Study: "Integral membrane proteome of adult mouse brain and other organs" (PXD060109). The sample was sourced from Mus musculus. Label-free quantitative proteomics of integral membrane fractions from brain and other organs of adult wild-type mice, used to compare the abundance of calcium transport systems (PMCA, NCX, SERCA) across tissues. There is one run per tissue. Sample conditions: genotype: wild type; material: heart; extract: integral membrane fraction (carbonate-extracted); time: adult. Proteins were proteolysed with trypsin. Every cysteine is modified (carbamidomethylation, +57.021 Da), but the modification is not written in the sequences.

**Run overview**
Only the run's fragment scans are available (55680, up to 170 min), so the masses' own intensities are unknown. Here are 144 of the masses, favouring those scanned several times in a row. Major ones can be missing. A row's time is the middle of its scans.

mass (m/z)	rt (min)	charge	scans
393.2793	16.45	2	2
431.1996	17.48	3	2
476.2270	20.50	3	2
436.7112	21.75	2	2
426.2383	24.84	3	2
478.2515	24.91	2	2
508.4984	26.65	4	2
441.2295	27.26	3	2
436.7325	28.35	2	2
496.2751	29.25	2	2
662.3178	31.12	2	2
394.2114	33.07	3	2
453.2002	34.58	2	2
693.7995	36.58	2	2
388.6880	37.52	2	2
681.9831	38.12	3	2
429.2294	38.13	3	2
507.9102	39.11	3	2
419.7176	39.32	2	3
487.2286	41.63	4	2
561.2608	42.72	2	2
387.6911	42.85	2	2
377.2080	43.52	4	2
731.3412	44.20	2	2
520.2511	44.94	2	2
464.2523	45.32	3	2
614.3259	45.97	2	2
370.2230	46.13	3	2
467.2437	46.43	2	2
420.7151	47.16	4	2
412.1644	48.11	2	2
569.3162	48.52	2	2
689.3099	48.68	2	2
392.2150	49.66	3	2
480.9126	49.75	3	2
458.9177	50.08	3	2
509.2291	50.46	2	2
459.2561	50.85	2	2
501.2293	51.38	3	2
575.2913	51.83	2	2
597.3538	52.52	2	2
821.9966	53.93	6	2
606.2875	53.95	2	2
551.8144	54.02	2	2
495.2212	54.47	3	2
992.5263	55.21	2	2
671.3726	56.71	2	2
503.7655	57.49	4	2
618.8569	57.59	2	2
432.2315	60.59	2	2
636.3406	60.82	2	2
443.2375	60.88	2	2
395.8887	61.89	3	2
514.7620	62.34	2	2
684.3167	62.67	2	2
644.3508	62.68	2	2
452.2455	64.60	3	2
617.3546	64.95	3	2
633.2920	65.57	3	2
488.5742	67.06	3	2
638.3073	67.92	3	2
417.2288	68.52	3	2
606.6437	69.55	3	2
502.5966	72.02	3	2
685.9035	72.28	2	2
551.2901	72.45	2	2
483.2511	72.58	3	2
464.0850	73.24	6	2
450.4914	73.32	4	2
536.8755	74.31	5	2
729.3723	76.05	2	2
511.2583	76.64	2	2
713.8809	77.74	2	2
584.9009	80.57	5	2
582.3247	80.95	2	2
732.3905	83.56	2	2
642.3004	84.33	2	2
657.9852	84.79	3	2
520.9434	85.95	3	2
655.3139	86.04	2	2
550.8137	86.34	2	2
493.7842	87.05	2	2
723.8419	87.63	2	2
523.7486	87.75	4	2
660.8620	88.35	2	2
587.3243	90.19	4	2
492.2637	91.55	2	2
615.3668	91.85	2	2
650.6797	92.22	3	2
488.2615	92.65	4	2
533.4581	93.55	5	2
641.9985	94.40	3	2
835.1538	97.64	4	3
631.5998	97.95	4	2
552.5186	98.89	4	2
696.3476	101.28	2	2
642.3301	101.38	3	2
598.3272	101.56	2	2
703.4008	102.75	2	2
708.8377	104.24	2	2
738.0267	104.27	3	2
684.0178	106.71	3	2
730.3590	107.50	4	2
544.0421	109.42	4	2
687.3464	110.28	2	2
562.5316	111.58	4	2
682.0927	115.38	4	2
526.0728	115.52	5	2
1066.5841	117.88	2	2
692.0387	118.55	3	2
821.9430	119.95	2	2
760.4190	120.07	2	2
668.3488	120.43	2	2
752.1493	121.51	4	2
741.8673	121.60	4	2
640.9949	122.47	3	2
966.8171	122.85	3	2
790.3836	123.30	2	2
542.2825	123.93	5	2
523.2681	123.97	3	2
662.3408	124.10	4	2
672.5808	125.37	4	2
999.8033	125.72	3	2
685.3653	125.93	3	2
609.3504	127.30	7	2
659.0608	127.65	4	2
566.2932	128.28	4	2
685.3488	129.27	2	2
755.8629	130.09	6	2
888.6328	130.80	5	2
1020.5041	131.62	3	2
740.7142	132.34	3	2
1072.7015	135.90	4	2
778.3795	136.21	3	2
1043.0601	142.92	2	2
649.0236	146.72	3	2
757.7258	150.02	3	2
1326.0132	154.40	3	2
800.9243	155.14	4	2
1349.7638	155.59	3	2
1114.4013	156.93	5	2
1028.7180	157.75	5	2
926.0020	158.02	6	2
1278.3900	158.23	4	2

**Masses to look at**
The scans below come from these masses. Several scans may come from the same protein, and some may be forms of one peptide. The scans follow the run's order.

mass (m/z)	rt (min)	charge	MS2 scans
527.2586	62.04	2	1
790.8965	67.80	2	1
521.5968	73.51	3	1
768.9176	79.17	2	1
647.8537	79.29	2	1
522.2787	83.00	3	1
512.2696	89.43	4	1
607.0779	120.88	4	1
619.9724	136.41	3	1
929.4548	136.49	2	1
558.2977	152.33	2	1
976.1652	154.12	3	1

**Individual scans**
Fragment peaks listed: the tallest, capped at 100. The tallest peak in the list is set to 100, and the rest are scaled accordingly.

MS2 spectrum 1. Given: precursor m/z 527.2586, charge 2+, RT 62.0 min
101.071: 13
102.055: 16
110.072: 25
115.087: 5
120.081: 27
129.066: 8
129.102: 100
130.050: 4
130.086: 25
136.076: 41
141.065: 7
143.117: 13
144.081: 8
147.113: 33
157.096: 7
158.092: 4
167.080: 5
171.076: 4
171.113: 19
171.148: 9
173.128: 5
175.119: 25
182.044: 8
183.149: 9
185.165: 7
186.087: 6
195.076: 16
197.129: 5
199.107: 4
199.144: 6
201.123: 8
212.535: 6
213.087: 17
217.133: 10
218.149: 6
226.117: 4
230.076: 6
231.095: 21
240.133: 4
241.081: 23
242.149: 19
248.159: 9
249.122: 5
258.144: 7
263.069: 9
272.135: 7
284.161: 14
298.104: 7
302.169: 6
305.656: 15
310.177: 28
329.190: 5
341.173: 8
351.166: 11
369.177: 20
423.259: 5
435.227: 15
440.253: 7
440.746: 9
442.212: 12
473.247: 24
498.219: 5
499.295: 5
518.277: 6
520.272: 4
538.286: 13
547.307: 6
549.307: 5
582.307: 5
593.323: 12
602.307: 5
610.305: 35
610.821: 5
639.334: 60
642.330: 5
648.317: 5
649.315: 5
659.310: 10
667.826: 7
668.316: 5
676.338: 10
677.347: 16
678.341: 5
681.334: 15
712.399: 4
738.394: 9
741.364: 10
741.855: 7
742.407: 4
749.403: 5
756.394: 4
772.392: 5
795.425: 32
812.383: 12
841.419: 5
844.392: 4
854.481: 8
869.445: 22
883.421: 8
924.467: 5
What each peak is:
- y1-H2O+, 129.102
- y5+, 639.334
- Y immonium, 136.076
- y1+, 147.113
- y7+, 795.425
- y2+, 310.177
- y1-NH3+, 130.086
- b2-H2O+, 241.081
- a2+, 231.095
- a1+, 102.055
- y4+, 538.286
- y6+, 738.394
- b3-H2O+, 298.104
- int. GVT, 258.144
- b5-H2O+, 498.219
- y3+, 423.259
- y8+, 924.467
- y4-H2O+, 520.272
- int. GVT-H2O, 240.133
Candidates: {"EEGVTS[+27.9949]LYK": 0.90}

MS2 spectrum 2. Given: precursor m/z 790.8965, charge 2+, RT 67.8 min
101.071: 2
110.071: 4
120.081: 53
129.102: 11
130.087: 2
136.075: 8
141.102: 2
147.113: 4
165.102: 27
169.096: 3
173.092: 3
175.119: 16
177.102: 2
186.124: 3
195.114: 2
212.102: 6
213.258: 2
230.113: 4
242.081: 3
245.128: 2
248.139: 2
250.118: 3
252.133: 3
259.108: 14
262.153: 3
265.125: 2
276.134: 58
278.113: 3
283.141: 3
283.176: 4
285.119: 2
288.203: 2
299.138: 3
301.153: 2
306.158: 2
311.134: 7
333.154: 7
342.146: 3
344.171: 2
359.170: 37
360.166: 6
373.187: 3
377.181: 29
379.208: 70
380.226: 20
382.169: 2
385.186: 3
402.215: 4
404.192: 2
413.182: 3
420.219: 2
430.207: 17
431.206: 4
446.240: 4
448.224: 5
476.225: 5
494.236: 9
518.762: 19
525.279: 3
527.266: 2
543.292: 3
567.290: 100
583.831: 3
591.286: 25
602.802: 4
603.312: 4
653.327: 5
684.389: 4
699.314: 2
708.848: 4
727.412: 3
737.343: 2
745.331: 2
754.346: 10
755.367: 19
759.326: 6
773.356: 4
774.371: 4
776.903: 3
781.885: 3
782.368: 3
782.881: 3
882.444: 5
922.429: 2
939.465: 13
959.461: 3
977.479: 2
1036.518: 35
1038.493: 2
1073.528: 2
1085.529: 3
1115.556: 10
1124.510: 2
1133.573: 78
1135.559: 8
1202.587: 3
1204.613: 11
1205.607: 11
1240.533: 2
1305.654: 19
What each peak is:
- y10++, 567.290
- y10+, 1133.573
- y3+, 379.208
- b2+, 276.134
- F immonium, 120.081
- b3-H2O+, 359.170
- y9+, 1036.518
- b3+, 377.181
- y5+, 591.286
- int. PPGK, 380.226
- y12+, 1305.654
- y9++, 518.762
- b4-H2O+, 430.207
- y1+, 175.119
- b2-NH3+, 259.108
- y8+, 939.465
- y11+ iso1, 1205.607
- y11+, 1204.613
- y6+, 754.346
- y4+, 494.236
- Y immonium, 136.075
- int. QT-H2O, 212.102
- b4+, 448.224
- y7+, 882.444
- y12++, 653.327
- y4-H2O+, 476.225
- y11++, 602.802
- y13-NH3++, 708.848
- int. PGK, 283.176
- int. PGKY, 446.240
- int. QT, 230.113
- int. GK, 186.124
- int. PPGKY, 543.292
- b11+, 1202.587
- int. PPG, 252.133
- int. TA, 173.092
- int. AP, 169.096
- precursor-H2O++, 781.885
- b5-H2O+, 527.266
- int. AP-CO, 141.102
- Q immonium, 101.071
- a2+, 248.139
- int. PP, 195.114
- y8-NH3+, 922.429
Candidates: {"FQTAPPGKYPN[+0.9840]GFR": 0.99}

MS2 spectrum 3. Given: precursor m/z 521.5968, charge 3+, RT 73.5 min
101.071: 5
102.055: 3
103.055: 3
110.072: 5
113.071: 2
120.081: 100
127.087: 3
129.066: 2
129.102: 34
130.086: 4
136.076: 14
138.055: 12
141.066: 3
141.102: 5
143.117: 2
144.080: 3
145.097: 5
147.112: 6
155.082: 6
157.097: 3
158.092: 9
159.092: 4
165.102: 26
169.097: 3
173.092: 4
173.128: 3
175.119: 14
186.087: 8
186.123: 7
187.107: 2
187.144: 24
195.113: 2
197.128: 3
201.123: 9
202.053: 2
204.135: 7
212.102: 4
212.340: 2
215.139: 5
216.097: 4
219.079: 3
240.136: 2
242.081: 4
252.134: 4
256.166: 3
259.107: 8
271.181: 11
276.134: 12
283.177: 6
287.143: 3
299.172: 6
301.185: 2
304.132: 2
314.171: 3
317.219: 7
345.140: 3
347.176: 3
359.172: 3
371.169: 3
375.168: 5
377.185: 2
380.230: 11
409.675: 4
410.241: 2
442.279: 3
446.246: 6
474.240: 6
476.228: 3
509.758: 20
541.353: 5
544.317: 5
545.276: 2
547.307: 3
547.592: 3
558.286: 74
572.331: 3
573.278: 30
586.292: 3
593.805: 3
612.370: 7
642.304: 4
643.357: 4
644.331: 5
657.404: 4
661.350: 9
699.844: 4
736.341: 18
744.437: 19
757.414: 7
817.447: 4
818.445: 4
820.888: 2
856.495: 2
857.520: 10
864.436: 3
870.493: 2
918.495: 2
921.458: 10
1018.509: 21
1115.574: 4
Compared with scan 2, the neutral mass is about 18.01 Da lighter. Shared peaks include that scan's b2+, b3+ and y1+. Shifted by that mass: scan 2's y4+ to 476.228, y5+ to 573.278, y6+ to 736.341, y7+ to 864.436, y8+ to 921.458.
What each peak is:
- F immonium, 120.081
- y10++, 558.286
- y5+, 573.278
- y9+, 1018.509
- y9++, 509.758
- y6+, 736.341
- Y immonium, 136.076
- y1+, 175.119
- b2+, 276.134
- int. PPGK, 380.230
- y8+, 921.458
- y1-NH3+, 158.092
- b2-NH3+, 259.107
- int. GK, 186.123
- int. PGK, 283.177
- int. PG, 155.082
- y12++, 644.331
- int. AP-CO, 141.102
- int. TA-CO, 145.097
- Q immonium, 101.071
- int. TA, 173.092
- int. PPG, 252.134
- y13-NH3++, 699.844
- y10+, 1115.574
- y4+, 476.228
- int. AP, 169.097
- b3-H2O+, 359.172
- y5++, 287.143
- y11++, 593.805
- int. PG-CO, 127.087
- y7+, 864.436
- b5+, 545.276
- int. PP, 195.113
- b3+, 377.185
Candidates: {"FQTAPPGKYPN[-17.0265]GFR": 0.70}

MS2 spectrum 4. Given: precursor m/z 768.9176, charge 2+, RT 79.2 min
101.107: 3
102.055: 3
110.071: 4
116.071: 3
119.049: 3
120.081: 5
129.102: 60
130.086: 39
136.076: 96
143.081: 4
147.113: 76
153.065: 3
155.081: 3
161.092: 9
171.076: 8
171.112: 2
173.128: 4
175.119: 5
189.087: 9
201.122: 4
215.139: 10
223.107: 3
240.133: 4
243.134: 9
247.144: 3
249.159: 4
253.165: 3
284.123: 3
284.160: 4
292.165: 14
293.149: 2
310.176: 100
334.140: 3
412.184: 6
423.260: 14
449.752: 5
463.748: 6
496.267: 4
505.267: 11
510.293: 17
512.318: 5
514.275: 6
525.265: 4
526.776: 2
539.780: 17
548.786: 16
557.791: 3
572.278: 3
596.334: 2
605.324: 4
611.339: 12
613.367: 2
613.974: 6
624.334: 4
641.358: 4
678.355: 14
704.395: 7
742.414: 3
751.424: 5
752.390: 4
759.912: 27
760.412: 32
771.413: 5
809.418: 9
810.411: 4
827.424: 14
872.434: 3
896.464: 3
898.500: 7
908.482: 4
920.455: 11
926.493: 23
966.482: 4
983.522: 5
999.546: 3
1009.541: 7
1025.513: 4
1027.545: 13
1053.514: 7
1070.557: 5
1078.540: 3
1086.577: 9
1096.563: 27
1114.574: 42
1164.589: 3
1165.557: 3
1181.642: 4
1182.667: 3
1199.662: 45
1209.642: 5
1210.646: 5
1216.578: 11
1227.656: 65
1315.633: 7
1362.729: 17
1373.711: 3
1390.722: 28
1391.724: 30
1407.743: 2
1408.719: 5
Against scan 1, the neutral mass is about 483.32 Da heavier. Recurring here: that scan's y1+, y2+ and y3+.
What each peak is:
- y2+, 310.176
- Y immonium, 136.076
- y1+, 147.113
- b11+, 1227.656
- y1-H2O+, 129.102
- a11+, 1199.662
- b10+, 1114.574
- y1-NH3+, 130.086
- precursor-H2O++ iso1, 760.412
- b12+ iso1, 1391.724
- b12+, 1390.722
- precursor-H2O++, 759.912
- b10-H2O+, 1096.563
- b8+, 926.493
- a12+, 1362.729
- y4+, 510.293
- b10-H2O++, 548.786
- b7+, 827.424
- y3+, 423.260
- y2-H2O+, 292.165
- b9+, 1027.545
- y5+, 611.339
- b9-H2O++, 505.267
- a2+, 215.139
- a10+, 1086.577
- b7-H2O+, 809.418
- b2+, 243.134
- a8+, 898.500
- y12++, 704.395
- b8++, 463.748
- b9++, 514.275
- b11-H2O+ iso1, 1210.646
- b4+, 512.318
- b11-H2O+, 1209.642
- y9+, 1025.513
- int. VT-CO, 173.128
- b5+, 641.358
- b11-H2O++, 605.324
- b5-NH3+, 624.334
- b8-H2O+, 908.482
- int. VT, 201.122
- b6-H2O+, 752.390
- a9+, 999.546
- y8+, 896.464
- b10++, 557.791
- a1+, 102.055
- y10-NH3+, 1164.589
- K immonium, 101.107
- y2-NH3+, 293.149
- a5+, 613.367
Candidates: {"ELIREEGVTSLYK": 0.99}
Probably co-isolated: TSYDPGEQIVYSCKPGYVSR (3+, m/z 769.36): y1+ 175.119, b2+ 189.087, y6+ 678.355, y8+ 966.482, y9+ 1053.514, y10+ 1216.578

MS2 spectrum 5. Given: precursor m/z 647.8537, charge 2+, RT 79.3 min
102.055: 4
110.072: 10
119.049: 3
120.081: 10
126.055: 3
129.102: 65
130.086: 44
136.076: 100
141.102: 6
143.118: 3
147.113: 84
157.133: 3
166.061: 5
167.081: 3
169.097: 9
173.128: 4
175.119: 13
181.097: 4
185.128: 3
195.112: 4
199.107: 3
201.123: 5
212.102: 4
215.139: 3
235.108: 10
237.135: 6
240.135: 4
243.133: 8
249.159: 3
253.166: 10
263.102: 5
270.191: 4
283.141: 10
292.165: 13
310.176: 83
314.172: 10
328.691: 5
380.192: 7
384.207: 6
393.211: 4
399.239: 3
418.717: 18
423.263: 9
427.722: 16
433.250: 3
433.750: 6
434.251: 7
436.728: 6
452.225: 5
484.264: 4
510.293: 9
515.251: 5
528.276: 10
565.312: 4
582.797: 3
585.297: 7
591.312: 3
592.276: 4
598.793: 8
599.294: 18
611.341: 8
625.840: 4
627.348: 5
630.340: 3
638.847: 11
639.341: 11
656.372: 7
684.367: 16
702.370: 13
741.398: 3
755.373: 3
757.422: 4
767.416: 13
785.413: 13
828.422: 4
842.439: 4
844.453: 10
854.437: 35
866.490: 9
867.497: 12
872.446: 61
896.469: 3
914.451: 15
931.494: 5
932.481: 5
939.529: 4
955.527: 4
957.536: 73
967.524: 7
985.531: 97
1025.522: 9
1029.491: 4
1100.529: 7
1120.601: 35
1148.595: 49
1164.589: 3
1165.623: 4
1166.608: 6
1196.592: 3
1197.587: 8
Against scan 4, this peptide measures about 242.13 Da lighter. Recurring here: that scan's y1+, y2+, y3+, y4+, y5+, y8+ and y9+. Shifted by that mass: scan 4's b4+ to 270.191 (b2+ here), b5+ to 399.239 (b3+ here), b7+ to 585.297 (b5+ here), b8+ to 684.367 (b6+ here), b9+ to 785.413 (b7+ here).
What each peak is:
- Y immonium, 136.076
- b9+, 985.531
- y1+, 147.113
- y2+, 310.176
- a9+, 957.536
- y1-H2O+, 129.102
- b8+, 872.446
- b10+, 1148.595
- y1-NH3+, 130.086
- b8-H2O+, 854.437
- a10+, 1120.601
- b6+, 684.367
- b8-H2O++, 427.722
- y2-H2O+, 292.165
- b7+, 785.413
- precursor-NH3++, 639.341
- precursor-H2O++, 638.847
- b2-NH3+, 253.166
- b4+, 528.276
- a8+, 844.453
- y9+, 1025.522
- y3+, 423.263
- y4+, 510.293
- y5+, 611.341
- b9-H2O+, 967.524
- a6+, 656.372
- b5+, 585.297
- b7-H2O++, 384.207
- b8++, 436.728
- int. VT, 201.123
- b9-H2O++, 484.264
- b7++, 393.211
- a7+, 757.422
- E immonium, 102.055
- int. VT-CO, 173.128
- b2+, 270.191
- b3+, 399.239
- y8+, 896.469
- y10-NH3+, 1164.589
- y10++, 591.312
- y10-NH3++, 582.797
Candidates: {"IREEGVTSLYK": 0.99}

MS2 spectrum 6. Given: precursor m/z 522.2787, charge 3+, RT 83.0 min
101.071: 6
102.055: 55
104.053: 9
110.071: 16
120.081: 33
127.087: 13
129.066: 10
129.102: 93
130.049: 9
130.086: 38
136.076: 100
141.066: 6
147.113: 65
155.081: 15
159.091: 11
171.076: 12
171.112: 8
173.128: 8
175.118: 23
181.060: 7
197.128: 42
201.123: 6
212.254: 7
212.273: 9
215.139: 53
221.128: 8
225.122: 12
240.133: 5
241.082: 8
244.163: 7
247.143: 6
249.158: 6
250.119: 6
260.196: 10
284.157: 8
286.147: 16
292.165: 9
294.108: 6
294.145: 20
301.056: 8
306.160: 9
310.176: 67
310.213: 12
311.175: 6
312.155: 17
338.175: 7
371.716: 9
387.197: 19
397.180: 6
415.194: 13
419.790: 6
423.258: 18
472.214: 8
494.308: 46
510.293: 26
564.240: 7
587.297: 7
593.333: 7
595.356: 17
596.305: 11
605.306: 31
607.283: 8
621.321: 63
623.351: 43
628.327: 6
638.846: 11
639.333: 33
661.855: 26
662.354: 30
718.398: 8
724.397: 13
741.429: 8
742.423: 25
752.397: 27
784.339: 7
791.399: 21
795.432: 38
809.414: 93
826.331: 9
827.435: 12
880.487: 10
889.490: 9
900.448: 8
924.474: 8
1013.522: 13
Relative to scan 4, the neutral mass is about 27.99 Da heavier. The peaks in common include scan 4's b7+, y1+, y2+, y3+ and y4+. Shifted by that mass, divided by the ion's charge: that scan's y5+ to 639.333, y8+ to 924.474, y12++ to 718.398.
What each peak is:
- Y immonium, 136.076
- y1-H2O+, 129.102
- b7-H2O+, 809.414
- y2+, 310.176
- y1+, 147.113
- y5-H2O+, 621.321
- a1+, 102.055
- a2+, 215.139
- b4-H2O+, 494.308
- b5-H2O+, 623.351
- y1-NH3+, 130.086
- y7+, 795.432
- y5+, 639.333
- y10++, 605.306
- y11++ iso1, 662.354
- b6-H2O+, 752.397
- y11++, 661.855
- y4+, 510.293
- y3+, 423.258
- int. REE, 415.194
- b7+, 827.435
- b2-H2O+, 225.122
- y10-H2O++, 596.305
- y2-H2O+, 292.165
- int. SL-CO, 173.128
- y12++, 718.398
- y8+, 924.474
- int. REEG, 472.214
- int. REE-H2O, 397.180
- int. SL, 201.123
- b11++, 628.327
Candidates: {"ELIREEGVT[+27.9949]SLYK": 0.85}

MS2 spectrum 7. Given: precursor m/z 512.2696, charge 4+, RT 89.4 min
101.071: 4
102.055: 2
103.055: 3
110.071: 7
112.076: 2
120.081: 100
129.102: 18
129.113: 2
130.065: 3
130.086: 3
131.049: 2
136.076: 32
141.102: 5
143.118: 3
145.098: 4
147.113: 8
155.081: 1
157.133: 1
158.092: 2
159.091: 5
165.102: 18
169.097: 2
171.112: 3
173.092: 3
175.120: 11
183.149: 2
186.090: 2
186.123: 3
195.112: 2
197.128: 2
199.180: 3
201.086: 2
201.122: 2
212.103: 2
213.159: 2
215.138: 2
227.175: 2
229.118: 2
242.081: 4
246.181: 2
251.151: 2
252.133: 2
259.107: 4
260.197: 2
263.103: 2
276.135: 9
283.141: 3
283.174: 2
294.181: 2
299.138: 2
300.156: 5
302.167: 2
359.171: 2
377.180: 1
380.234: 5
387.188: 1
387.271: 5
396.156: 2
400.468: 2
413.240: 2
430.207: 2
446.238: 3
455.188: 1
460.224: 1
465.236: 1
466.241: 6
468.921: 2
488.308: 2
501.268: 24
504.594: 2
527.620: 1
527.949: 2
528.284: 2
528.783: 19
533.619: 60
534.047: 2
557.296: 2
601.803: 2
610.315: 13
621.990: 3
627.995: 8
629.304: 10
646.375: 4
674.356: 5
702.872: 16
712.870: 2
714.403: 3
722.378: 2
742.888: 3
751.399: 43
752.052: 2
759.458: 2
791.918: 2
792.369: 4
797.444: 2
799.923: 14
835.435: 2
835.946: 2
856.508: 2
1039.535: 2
Compared with scan 2, this peptide measures about 465.27 Da heavier. Recurring here: scan 2's b2+, b3+ and y1+. Shifted by that mass, divided by the ion's charge: scan 2's y9++ to 751.399 (y13++ here), y10++ to 799.923 (y14++ here), y11++ to 835.435 (y15++ here).
What each peak is:
- F immonium, 120.081
- y14+++, 533.619
- y13++, 751.399
- Y immonium, 136.076
- y13+++, 501.268
- y9++, 528.783
- y12++, 702.872
- y14++, 799.923
- y10++, 610.315
- y1+, 175.120
- b2+, 276.135
- y11++, 674.356
- y3+, 387.271
- int. AP-CO, 141.102
- int. TA-CO, 145.098
- b2-NH3+, 259.107
- Q immonium, 101.071
- int. PGKY, 446.238
- y13-NH3++, 742.888
- int. GK, 186.123
- int. TA, 173.092
- int. AP, 169.097
- y9-NH3+, 1039.535
- int. PPG, 252.133
- int. VL, 213.159
- y12+++, 468.921
- y15+++, 557.296
- int. PP, 195.112
- y1-NH3+, 158.092
- b3-H2O+, 359.171
- int. PGK, 283.174
- y10-NH3++, 601.803
- R immonium, 129.113
- y15++, 835.435
- b4-H2O+, 430.207
- b3+, 377.180
- int. PG, 155.081
Candidates: {"FQTAPPGKYPN[-17.0265]GFRDVLR": 0.65}

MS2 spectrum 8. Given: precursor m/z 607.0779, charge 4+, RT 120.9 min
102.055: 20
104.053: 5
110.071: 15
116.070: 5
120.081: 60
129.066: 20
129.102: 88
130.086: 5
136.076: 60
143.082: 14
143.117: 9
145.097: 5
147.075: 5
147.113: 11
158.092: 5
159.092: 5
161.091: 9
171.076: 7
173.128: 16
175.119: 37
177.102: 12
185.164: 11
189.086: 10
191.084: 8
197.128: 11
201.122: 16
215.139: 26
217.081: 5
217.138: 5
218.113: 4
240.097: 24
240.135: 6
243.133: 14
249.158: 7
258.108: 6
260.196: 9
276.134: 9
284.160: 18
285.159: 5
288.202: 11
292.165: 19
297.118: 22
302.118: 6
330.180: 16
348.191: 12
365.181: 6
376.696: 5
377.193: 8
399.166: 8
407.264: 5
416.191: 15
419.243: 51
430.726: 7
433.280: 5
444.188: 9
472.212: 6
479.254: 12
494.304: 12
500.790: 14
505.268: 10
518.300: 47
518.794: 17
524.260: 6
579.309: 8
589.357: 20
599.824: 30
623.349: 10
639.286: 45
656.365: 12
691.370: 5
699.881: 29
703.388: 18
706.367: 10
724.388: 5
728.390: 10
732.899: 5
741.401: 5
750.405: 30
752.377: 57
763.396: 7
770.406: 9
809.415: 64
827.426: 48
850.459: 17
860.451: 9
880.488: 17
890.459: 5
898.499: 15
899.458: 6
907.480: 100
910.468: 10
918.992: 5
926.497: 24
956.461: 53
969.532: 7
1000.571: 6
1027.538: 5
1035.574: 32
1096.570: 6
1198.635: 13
Against scan 4, the neutral mass is about 888.46 Da heavier. Shared peaks include that scan's b2+, b7+, b8+ and b9+. Shifted by that mass: that scan's y1+ to 1035.574 (y9+ here), y2+ to 1198.635 (y10+ here).
What each peak is:
- y8+, 907.480
- b7-H2O+, 809.415
- Y immonium, 136.076
- F immonium, 120.081
- y3+, 419.243
- b7+, 827.426
- y1+, 175.119
- y9+, 1035.574
- y13++, 750.405
- y10++, 599.824
- y12++, 699.881
- a2+, 215.139
- b8+, 926.497
- a1+, 102.055
- int. YK, 292.165
- y6+, 703.388
- y7+, 850.459
- int. VT-CO, 173.128
- int. VT, 201.122
- a8+, 898.499
- b2+, 243.133
- y10+, 1198.635
- y11++, 656.365
- b4-H2O+, 494.304
- y2+, 288.202
- int. TS, 189.086
- b16-NH3++, 910.468
- b5-H2O+, 623.349
- b9-H2O++, 505.268
- y19+++, 728.390
- int. TS-CO, 161.091
- b6+, 770.406
- b6-NH3++, 377.193
- int. TS-H2O, 171.076
- b10-H2O+, 1096.570
- int. REEG, 472.212
- M immonium, 104.053
- y12-NH3++, 691.370
- y1-NH3+, 158.092
- y13-H2O++, 741.401
- b9+, 1027.538
- b6-H2O++, 376.696
- y8-NH3+, 890.459
Candidates: {"ELIREEGVTSLYKGFNAVMIR": 0.99}

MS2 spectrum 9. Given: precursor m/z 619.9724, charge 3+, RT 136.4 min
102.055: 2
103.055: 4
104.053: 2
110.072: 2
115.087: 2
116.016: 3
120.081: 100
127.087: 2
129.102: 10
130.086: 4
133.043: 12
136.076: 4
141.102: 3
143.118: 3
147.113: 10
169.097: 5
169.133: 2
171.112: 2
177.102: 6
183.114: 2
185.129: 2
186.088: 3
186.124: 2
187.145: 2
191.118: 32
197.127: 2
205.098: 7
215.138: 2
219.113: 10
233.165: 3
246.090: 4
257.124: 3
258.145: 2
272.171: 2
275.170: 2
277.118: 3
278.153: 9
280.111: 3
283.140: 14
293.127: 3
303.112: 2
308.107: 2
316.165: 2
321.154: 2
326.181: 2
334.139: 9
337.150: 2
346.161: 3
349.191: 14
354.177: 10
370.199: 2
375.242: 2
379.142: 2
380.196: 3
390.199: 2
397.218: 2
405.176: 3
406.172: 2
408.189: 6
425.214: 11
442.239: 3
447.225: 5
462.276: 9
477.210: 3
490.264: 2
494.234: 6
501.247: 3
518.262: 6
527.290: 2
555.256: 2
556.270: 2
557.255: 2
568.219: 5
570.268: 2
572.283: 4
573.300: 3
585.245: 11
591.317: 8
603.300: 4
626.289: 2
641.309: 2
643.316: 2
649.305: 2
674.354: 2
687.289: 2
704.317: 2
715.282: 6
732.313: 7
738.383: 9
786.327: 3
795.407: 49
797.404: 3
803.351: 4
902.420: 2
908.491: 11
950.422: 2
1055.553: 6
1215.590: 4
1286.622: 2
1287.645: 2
What each peak is:
- F immonium, 120.081
- y7+, 795.407
- a2+, 191.118
- y3+, 349.191
- int. PAN, 283.140
- C(cam) immonium, 133.043
- y8+, 908.491
- int. PANAAC, 585.245
- int. PANAA, 425.214
- int. PANA, 354.177
- y1-H2O+, 129.102
- b2+, 219.113
- y1+, 147.113
- int. GFE, 334.139
- y6+, 738.383
- y2+, 278.153
- y4+, 462.276
- y5+, 591.317
- int. GF, 205.098
- int. GF-CO, 177.102
- y9+, 1055.553
- int. PA, 169.097
- int. LGFE, 447.225
- b6+, 572.283
- b8+, 803.351
- y1-NH3+, 130.086
- y10+, 1215.590
- b8-NH3+, 786.327
- int. CF-CO, 280.111
- int. ANA, 257.124
- int. PA-CO, 141.102
- int. LG-CO, 143.118
- int. AN, 186.088
- int. FE, 277.118
- b5+, 501.247
- E immonium, 102.055
- y11+, 1286.622
- b9+, 950.422
- b7+, 643.316
- b6-NH3+, 555.256
- b7-NH3+, 626.289
- int. ACF, 379.142
- int. AAC, 303.112
- int. LG, 171.112
- int. FEI, 390.199
- int. IA, 185.129
- M immonium, 104.053
- int. CF, 308.107
- b3+, 316.165
Candidates: {"AFPANAACFLGFEIAMK": 0.99}

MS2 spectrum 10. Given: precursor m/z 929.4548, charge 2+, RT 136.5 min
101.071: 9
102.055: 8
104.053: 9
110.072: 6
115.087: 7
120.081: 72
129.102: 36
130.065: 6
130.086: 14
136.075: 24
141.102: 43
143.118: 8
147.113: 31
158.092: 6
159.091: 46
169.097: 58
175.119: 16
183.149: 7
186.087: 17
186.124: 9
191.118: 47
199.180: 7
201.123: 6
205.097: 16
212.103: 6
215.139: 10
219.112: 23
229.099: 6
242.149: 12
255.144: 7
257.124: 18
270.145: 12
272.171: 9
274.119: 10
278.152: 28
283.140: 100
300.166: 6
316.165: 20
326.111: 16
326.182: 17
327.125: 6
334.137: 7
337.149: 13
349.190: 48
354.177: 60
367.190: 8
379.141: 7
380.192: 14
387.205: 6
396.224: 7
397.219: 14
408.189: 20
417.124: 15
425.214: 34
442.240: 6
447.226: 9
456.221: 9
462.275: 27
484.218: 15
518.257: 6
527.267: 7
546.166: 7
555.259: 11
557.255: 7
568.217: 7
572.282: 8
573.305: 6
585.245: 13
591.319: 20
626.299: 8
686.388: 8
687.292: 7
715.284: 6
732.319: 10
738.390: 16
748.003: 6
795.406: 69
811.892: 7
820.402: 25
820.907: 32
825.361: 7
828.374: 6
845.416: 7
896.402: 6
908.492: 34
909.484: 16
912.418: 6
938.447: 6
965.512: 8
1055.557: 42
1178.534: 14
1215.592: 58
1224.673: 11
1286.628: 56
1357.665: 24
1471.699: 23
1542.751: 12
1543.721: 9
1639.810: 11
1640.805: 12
Same neutral mass as scan 9, in a different charge state and at about the same time. Recurring here: that scan's y4+, y5+, y6+, y7+, y8+, y9+, y10+ and y11+.
What each peak is:
- int. PAN, 283.140
- F immonium, 120.081
- y7+, 795.406
- int. PANA, 354.177
- y10+, 1215.592
- int. PA, 169.097
- y11+, 1286.628
- y3+, 349.190
- a2+, 191.118
- int. PA-CO, 141.102
- y9+, 1055.557
- y1-H2O+, 129.102
- y8+, 908.492
- int. PANAA, 425.214
- y15++ iso1, 820.907
- y1+, 147.113
- y2+, 278.152
- y4+, 462.275
- y15++, 820.402
- y12+, 1357.665
- y13+, 1471.699
- b2+, 219.112
- b3+, 316.165
- y5+, 591.319
- int. ANA, 257.124
- int. AN, 186.087
- y6+, 738.390
- int. GF, 205.097
- b5-NH3+, 484.218
- y1-NH3+, 130.086
- int. PANAAC, 585.245
- y14+, 1542.751
- y15+ iso1, 1640.805
- b6-NH3+, 555.259
- y15+, 1639.810
- int. LGFE, 447.226
- M immonium, 104.053
- E immonium, 102.055
- b6+, 572.282
- b7-NH3+, 626.299
- y15-NH3++, 811.892
- int. GFE, 334.137
- int. ACF, 379.141
- int. AN-CO, 158.092
- b4+, 387.205
- y5-H2O+, 573.305
Candidates: {"AFPANAACFLGFEIAMK": 0.99}

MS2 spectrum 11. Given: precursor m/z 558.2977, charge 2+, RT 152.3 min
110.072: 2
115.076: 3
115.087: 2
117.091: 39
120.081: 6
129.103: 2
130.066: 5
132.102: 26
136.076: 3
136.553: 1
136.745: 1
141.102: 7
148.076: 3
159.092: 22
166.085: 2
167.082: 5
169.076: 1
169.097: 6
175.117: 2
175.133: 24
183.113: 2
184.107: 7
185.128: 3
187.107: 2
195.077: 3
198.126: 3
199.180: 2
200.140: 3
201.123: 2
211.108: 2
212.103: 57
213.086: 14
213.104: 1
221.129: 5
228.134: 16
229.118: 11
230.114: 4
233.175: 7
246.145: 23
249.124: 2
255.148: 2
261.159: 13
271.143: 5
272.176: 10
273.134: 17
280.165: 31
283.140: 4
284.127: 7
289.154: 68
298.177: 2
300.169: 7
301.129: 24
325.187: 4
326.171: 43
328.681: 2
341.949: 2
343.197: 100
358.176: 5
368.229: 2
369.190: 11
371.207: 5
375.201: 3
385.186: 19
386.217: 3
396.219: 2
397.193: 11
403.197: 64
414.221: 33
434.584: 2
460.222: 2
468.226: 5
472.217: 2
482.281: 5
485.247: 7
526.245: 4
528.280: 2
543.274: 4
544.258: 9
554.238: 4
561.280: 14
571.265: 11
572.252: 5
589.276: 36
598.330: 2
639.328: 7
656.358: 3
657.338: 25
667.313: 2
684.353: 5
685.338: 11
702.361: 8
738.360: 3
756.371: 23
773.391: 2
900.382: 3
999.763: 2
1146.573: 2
What each peak is:
- y3+, 343.197
- b2+, 289.154
- b3+, 403.197
- int. PN, 212.103
- y3-NH3+, 326.171
- b4+, 589.276
- y1+, 132.102
- int. NW, 301.129
- b6-NH3+, 756.371
- y2+, 246.145
- W immonium, 159.092
- b3-H2O+, 385.186
- int. NW-CO, 273.134
- y2-H2O+, 228.134
- a4+, 561.280
- a2+, 261.159
- b5-NH3+, 685.338
- y2-NH3+, 229.118
- b4-H2O+, 571.265
- int. WI-CO, 272.176
- b5+, 702.361
- int. NWIA, 485.247
- int. WI, 300.169
- int. PN-CO, 184.107
- int. AP-CO, 141.102
- int. AP, 169.097
- F immonium, 120.081
- b2-H2O+, 271.143
- b4-NH3+, 572.252
- int. WIA, 371.207
- b5-H2O+, 684.353
- y3-H2O+, 325.187
- int. APN, 283.140
- a3+, 375.201
- a1+, 148.076
- int. IA, 185.128
- b6+, 773.391
- int. PN iso1, 213.104
Candidates: {"[+27.9949]-FLNWIAPNL": 0.40}

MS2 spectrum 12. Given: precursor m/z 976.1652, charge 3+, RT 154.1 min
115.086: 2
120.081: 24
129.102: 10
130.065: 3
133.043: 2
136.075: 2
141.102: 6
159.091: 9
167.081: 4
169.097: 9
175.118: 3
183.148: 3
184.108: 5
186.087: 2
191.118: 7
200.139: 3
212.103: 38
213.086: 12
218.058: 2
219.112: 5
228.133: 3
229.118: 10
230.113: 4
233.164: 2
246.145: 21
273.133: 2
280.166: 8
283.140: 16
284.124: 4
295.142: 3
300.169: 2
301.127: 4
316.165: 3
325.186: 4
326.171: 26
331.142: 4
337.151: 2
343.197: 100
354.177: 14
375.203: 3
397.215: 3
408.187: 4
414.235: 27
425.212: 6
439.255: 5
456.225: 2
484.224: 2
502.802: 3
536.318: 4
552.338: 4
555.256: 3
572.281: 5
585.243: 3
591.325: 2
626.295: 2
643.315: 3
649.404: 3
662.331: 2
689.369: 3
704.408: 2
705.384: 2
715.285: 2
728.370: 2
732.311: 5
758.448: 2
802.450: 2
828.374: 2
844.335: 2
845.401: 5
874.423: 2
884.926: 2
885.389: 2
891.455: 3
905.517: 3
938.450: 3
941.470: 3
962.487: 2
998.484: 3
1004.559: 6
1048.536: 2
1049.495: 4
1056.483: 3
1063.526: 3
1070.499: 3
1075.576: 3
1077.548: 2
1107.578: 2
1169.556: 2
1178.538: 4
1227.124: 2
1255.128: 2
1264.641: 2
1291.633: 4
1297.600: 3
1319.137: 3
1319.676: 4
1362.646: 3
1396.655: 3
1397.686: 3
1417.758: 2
Relative to scan 9, this peptide measures about 1068.58 Da heavier. The peaks in common include that scan's b2+, b3+, b6+ and b7+. Shifted by that mass: scan 9's y3+ to 1417.758 (y12+ here).
What each peak is:
- y3+, 343.197
- int. PN, 212.103
- y4+, 414.235
- y3-NH3+, 326.171
- F immonium, 120.081
- y2+, 246.145
- int. PAN, 283.140
- int. PANA, 354.177
- y2-NH3+, 229.118
- int. PA, 169.097
- W immonium, 159.091
- a2+, 191.118
- int. PA-CO, 141.102
- int. PANAA, 425.212
- int. PN-CO, 184.108
- b2+, 219.112
- b6+, 572.281
- y3-H2O+, 325.186
- int. NW, 301.127
- b6-NH3+, 555.256
- y2-H2O+, 228.133
- b7+, 643.315
- b3+, 316.165
- int. PANAAC, 585.243
- int. FLN, 375.203
- y12+, 1417.758
- int. NW-CO, 273.133
- int. AN, 186.087
- C(cam) immonium, 133.043
- b5-NH3+, 484.224
- b7-NH3+, 626.295
- int. WI, 300.169
Candidates: {"AFPANAACFLGFEIAMKFLNWIAPNL": 0.90}

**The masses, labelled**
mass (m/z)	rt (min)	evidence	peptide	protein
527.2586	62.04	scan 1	EEGVTS[+27.9949]LYK	Slc25a20
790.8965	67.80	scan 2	FQTAPPGKYPN[+0.9840]GFR	Slc25a20
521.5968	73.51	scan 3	FQTAPPGKYPN[-17.0265]GFR (uncertain)	Slc25a20, if the peptide is right
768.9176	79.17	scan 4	ELIREEGVTSLYK	Slc25a20
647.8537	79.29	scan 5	IREEGVTSLYK	Slc25a20
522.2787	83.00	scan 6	ELIREEGVT[+27.9949]SLYK	Slc25a20
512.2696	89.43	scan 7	FQTAPPGKYPN[-17.0265]GFRDVLR (uncertain)	Slc25a20, if the peptide is right
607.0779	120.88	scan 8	ELIREEGVTSLYKGFNAVMIR	Slc25a20
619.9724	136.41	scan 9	AFPANAACFLGFEIAMK	Slc25a20
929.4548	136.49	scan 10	AFPANAACFLGFEIAMK	Slc25a20
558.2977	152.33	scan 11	[+27.9949]-FLNWIAPNL (only a guess)	Slc25a20, if the peptide is right
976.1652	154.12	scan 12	AFPANAACFLGFEIAMKFLNWIAPNL	Slc25a20

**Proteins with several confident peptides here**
- Scans 1, 2, 4, 5, 6, 8, 9, 10 and 12: 7 peptides of Mitochondrial carnitine/acylcarnitine carrier protein (Slc25a20, Q9Z2Z6). These scans cover residues 237-250 and 255-301 of its 301 residues. Scans 3, 7 and 11 may belong here too.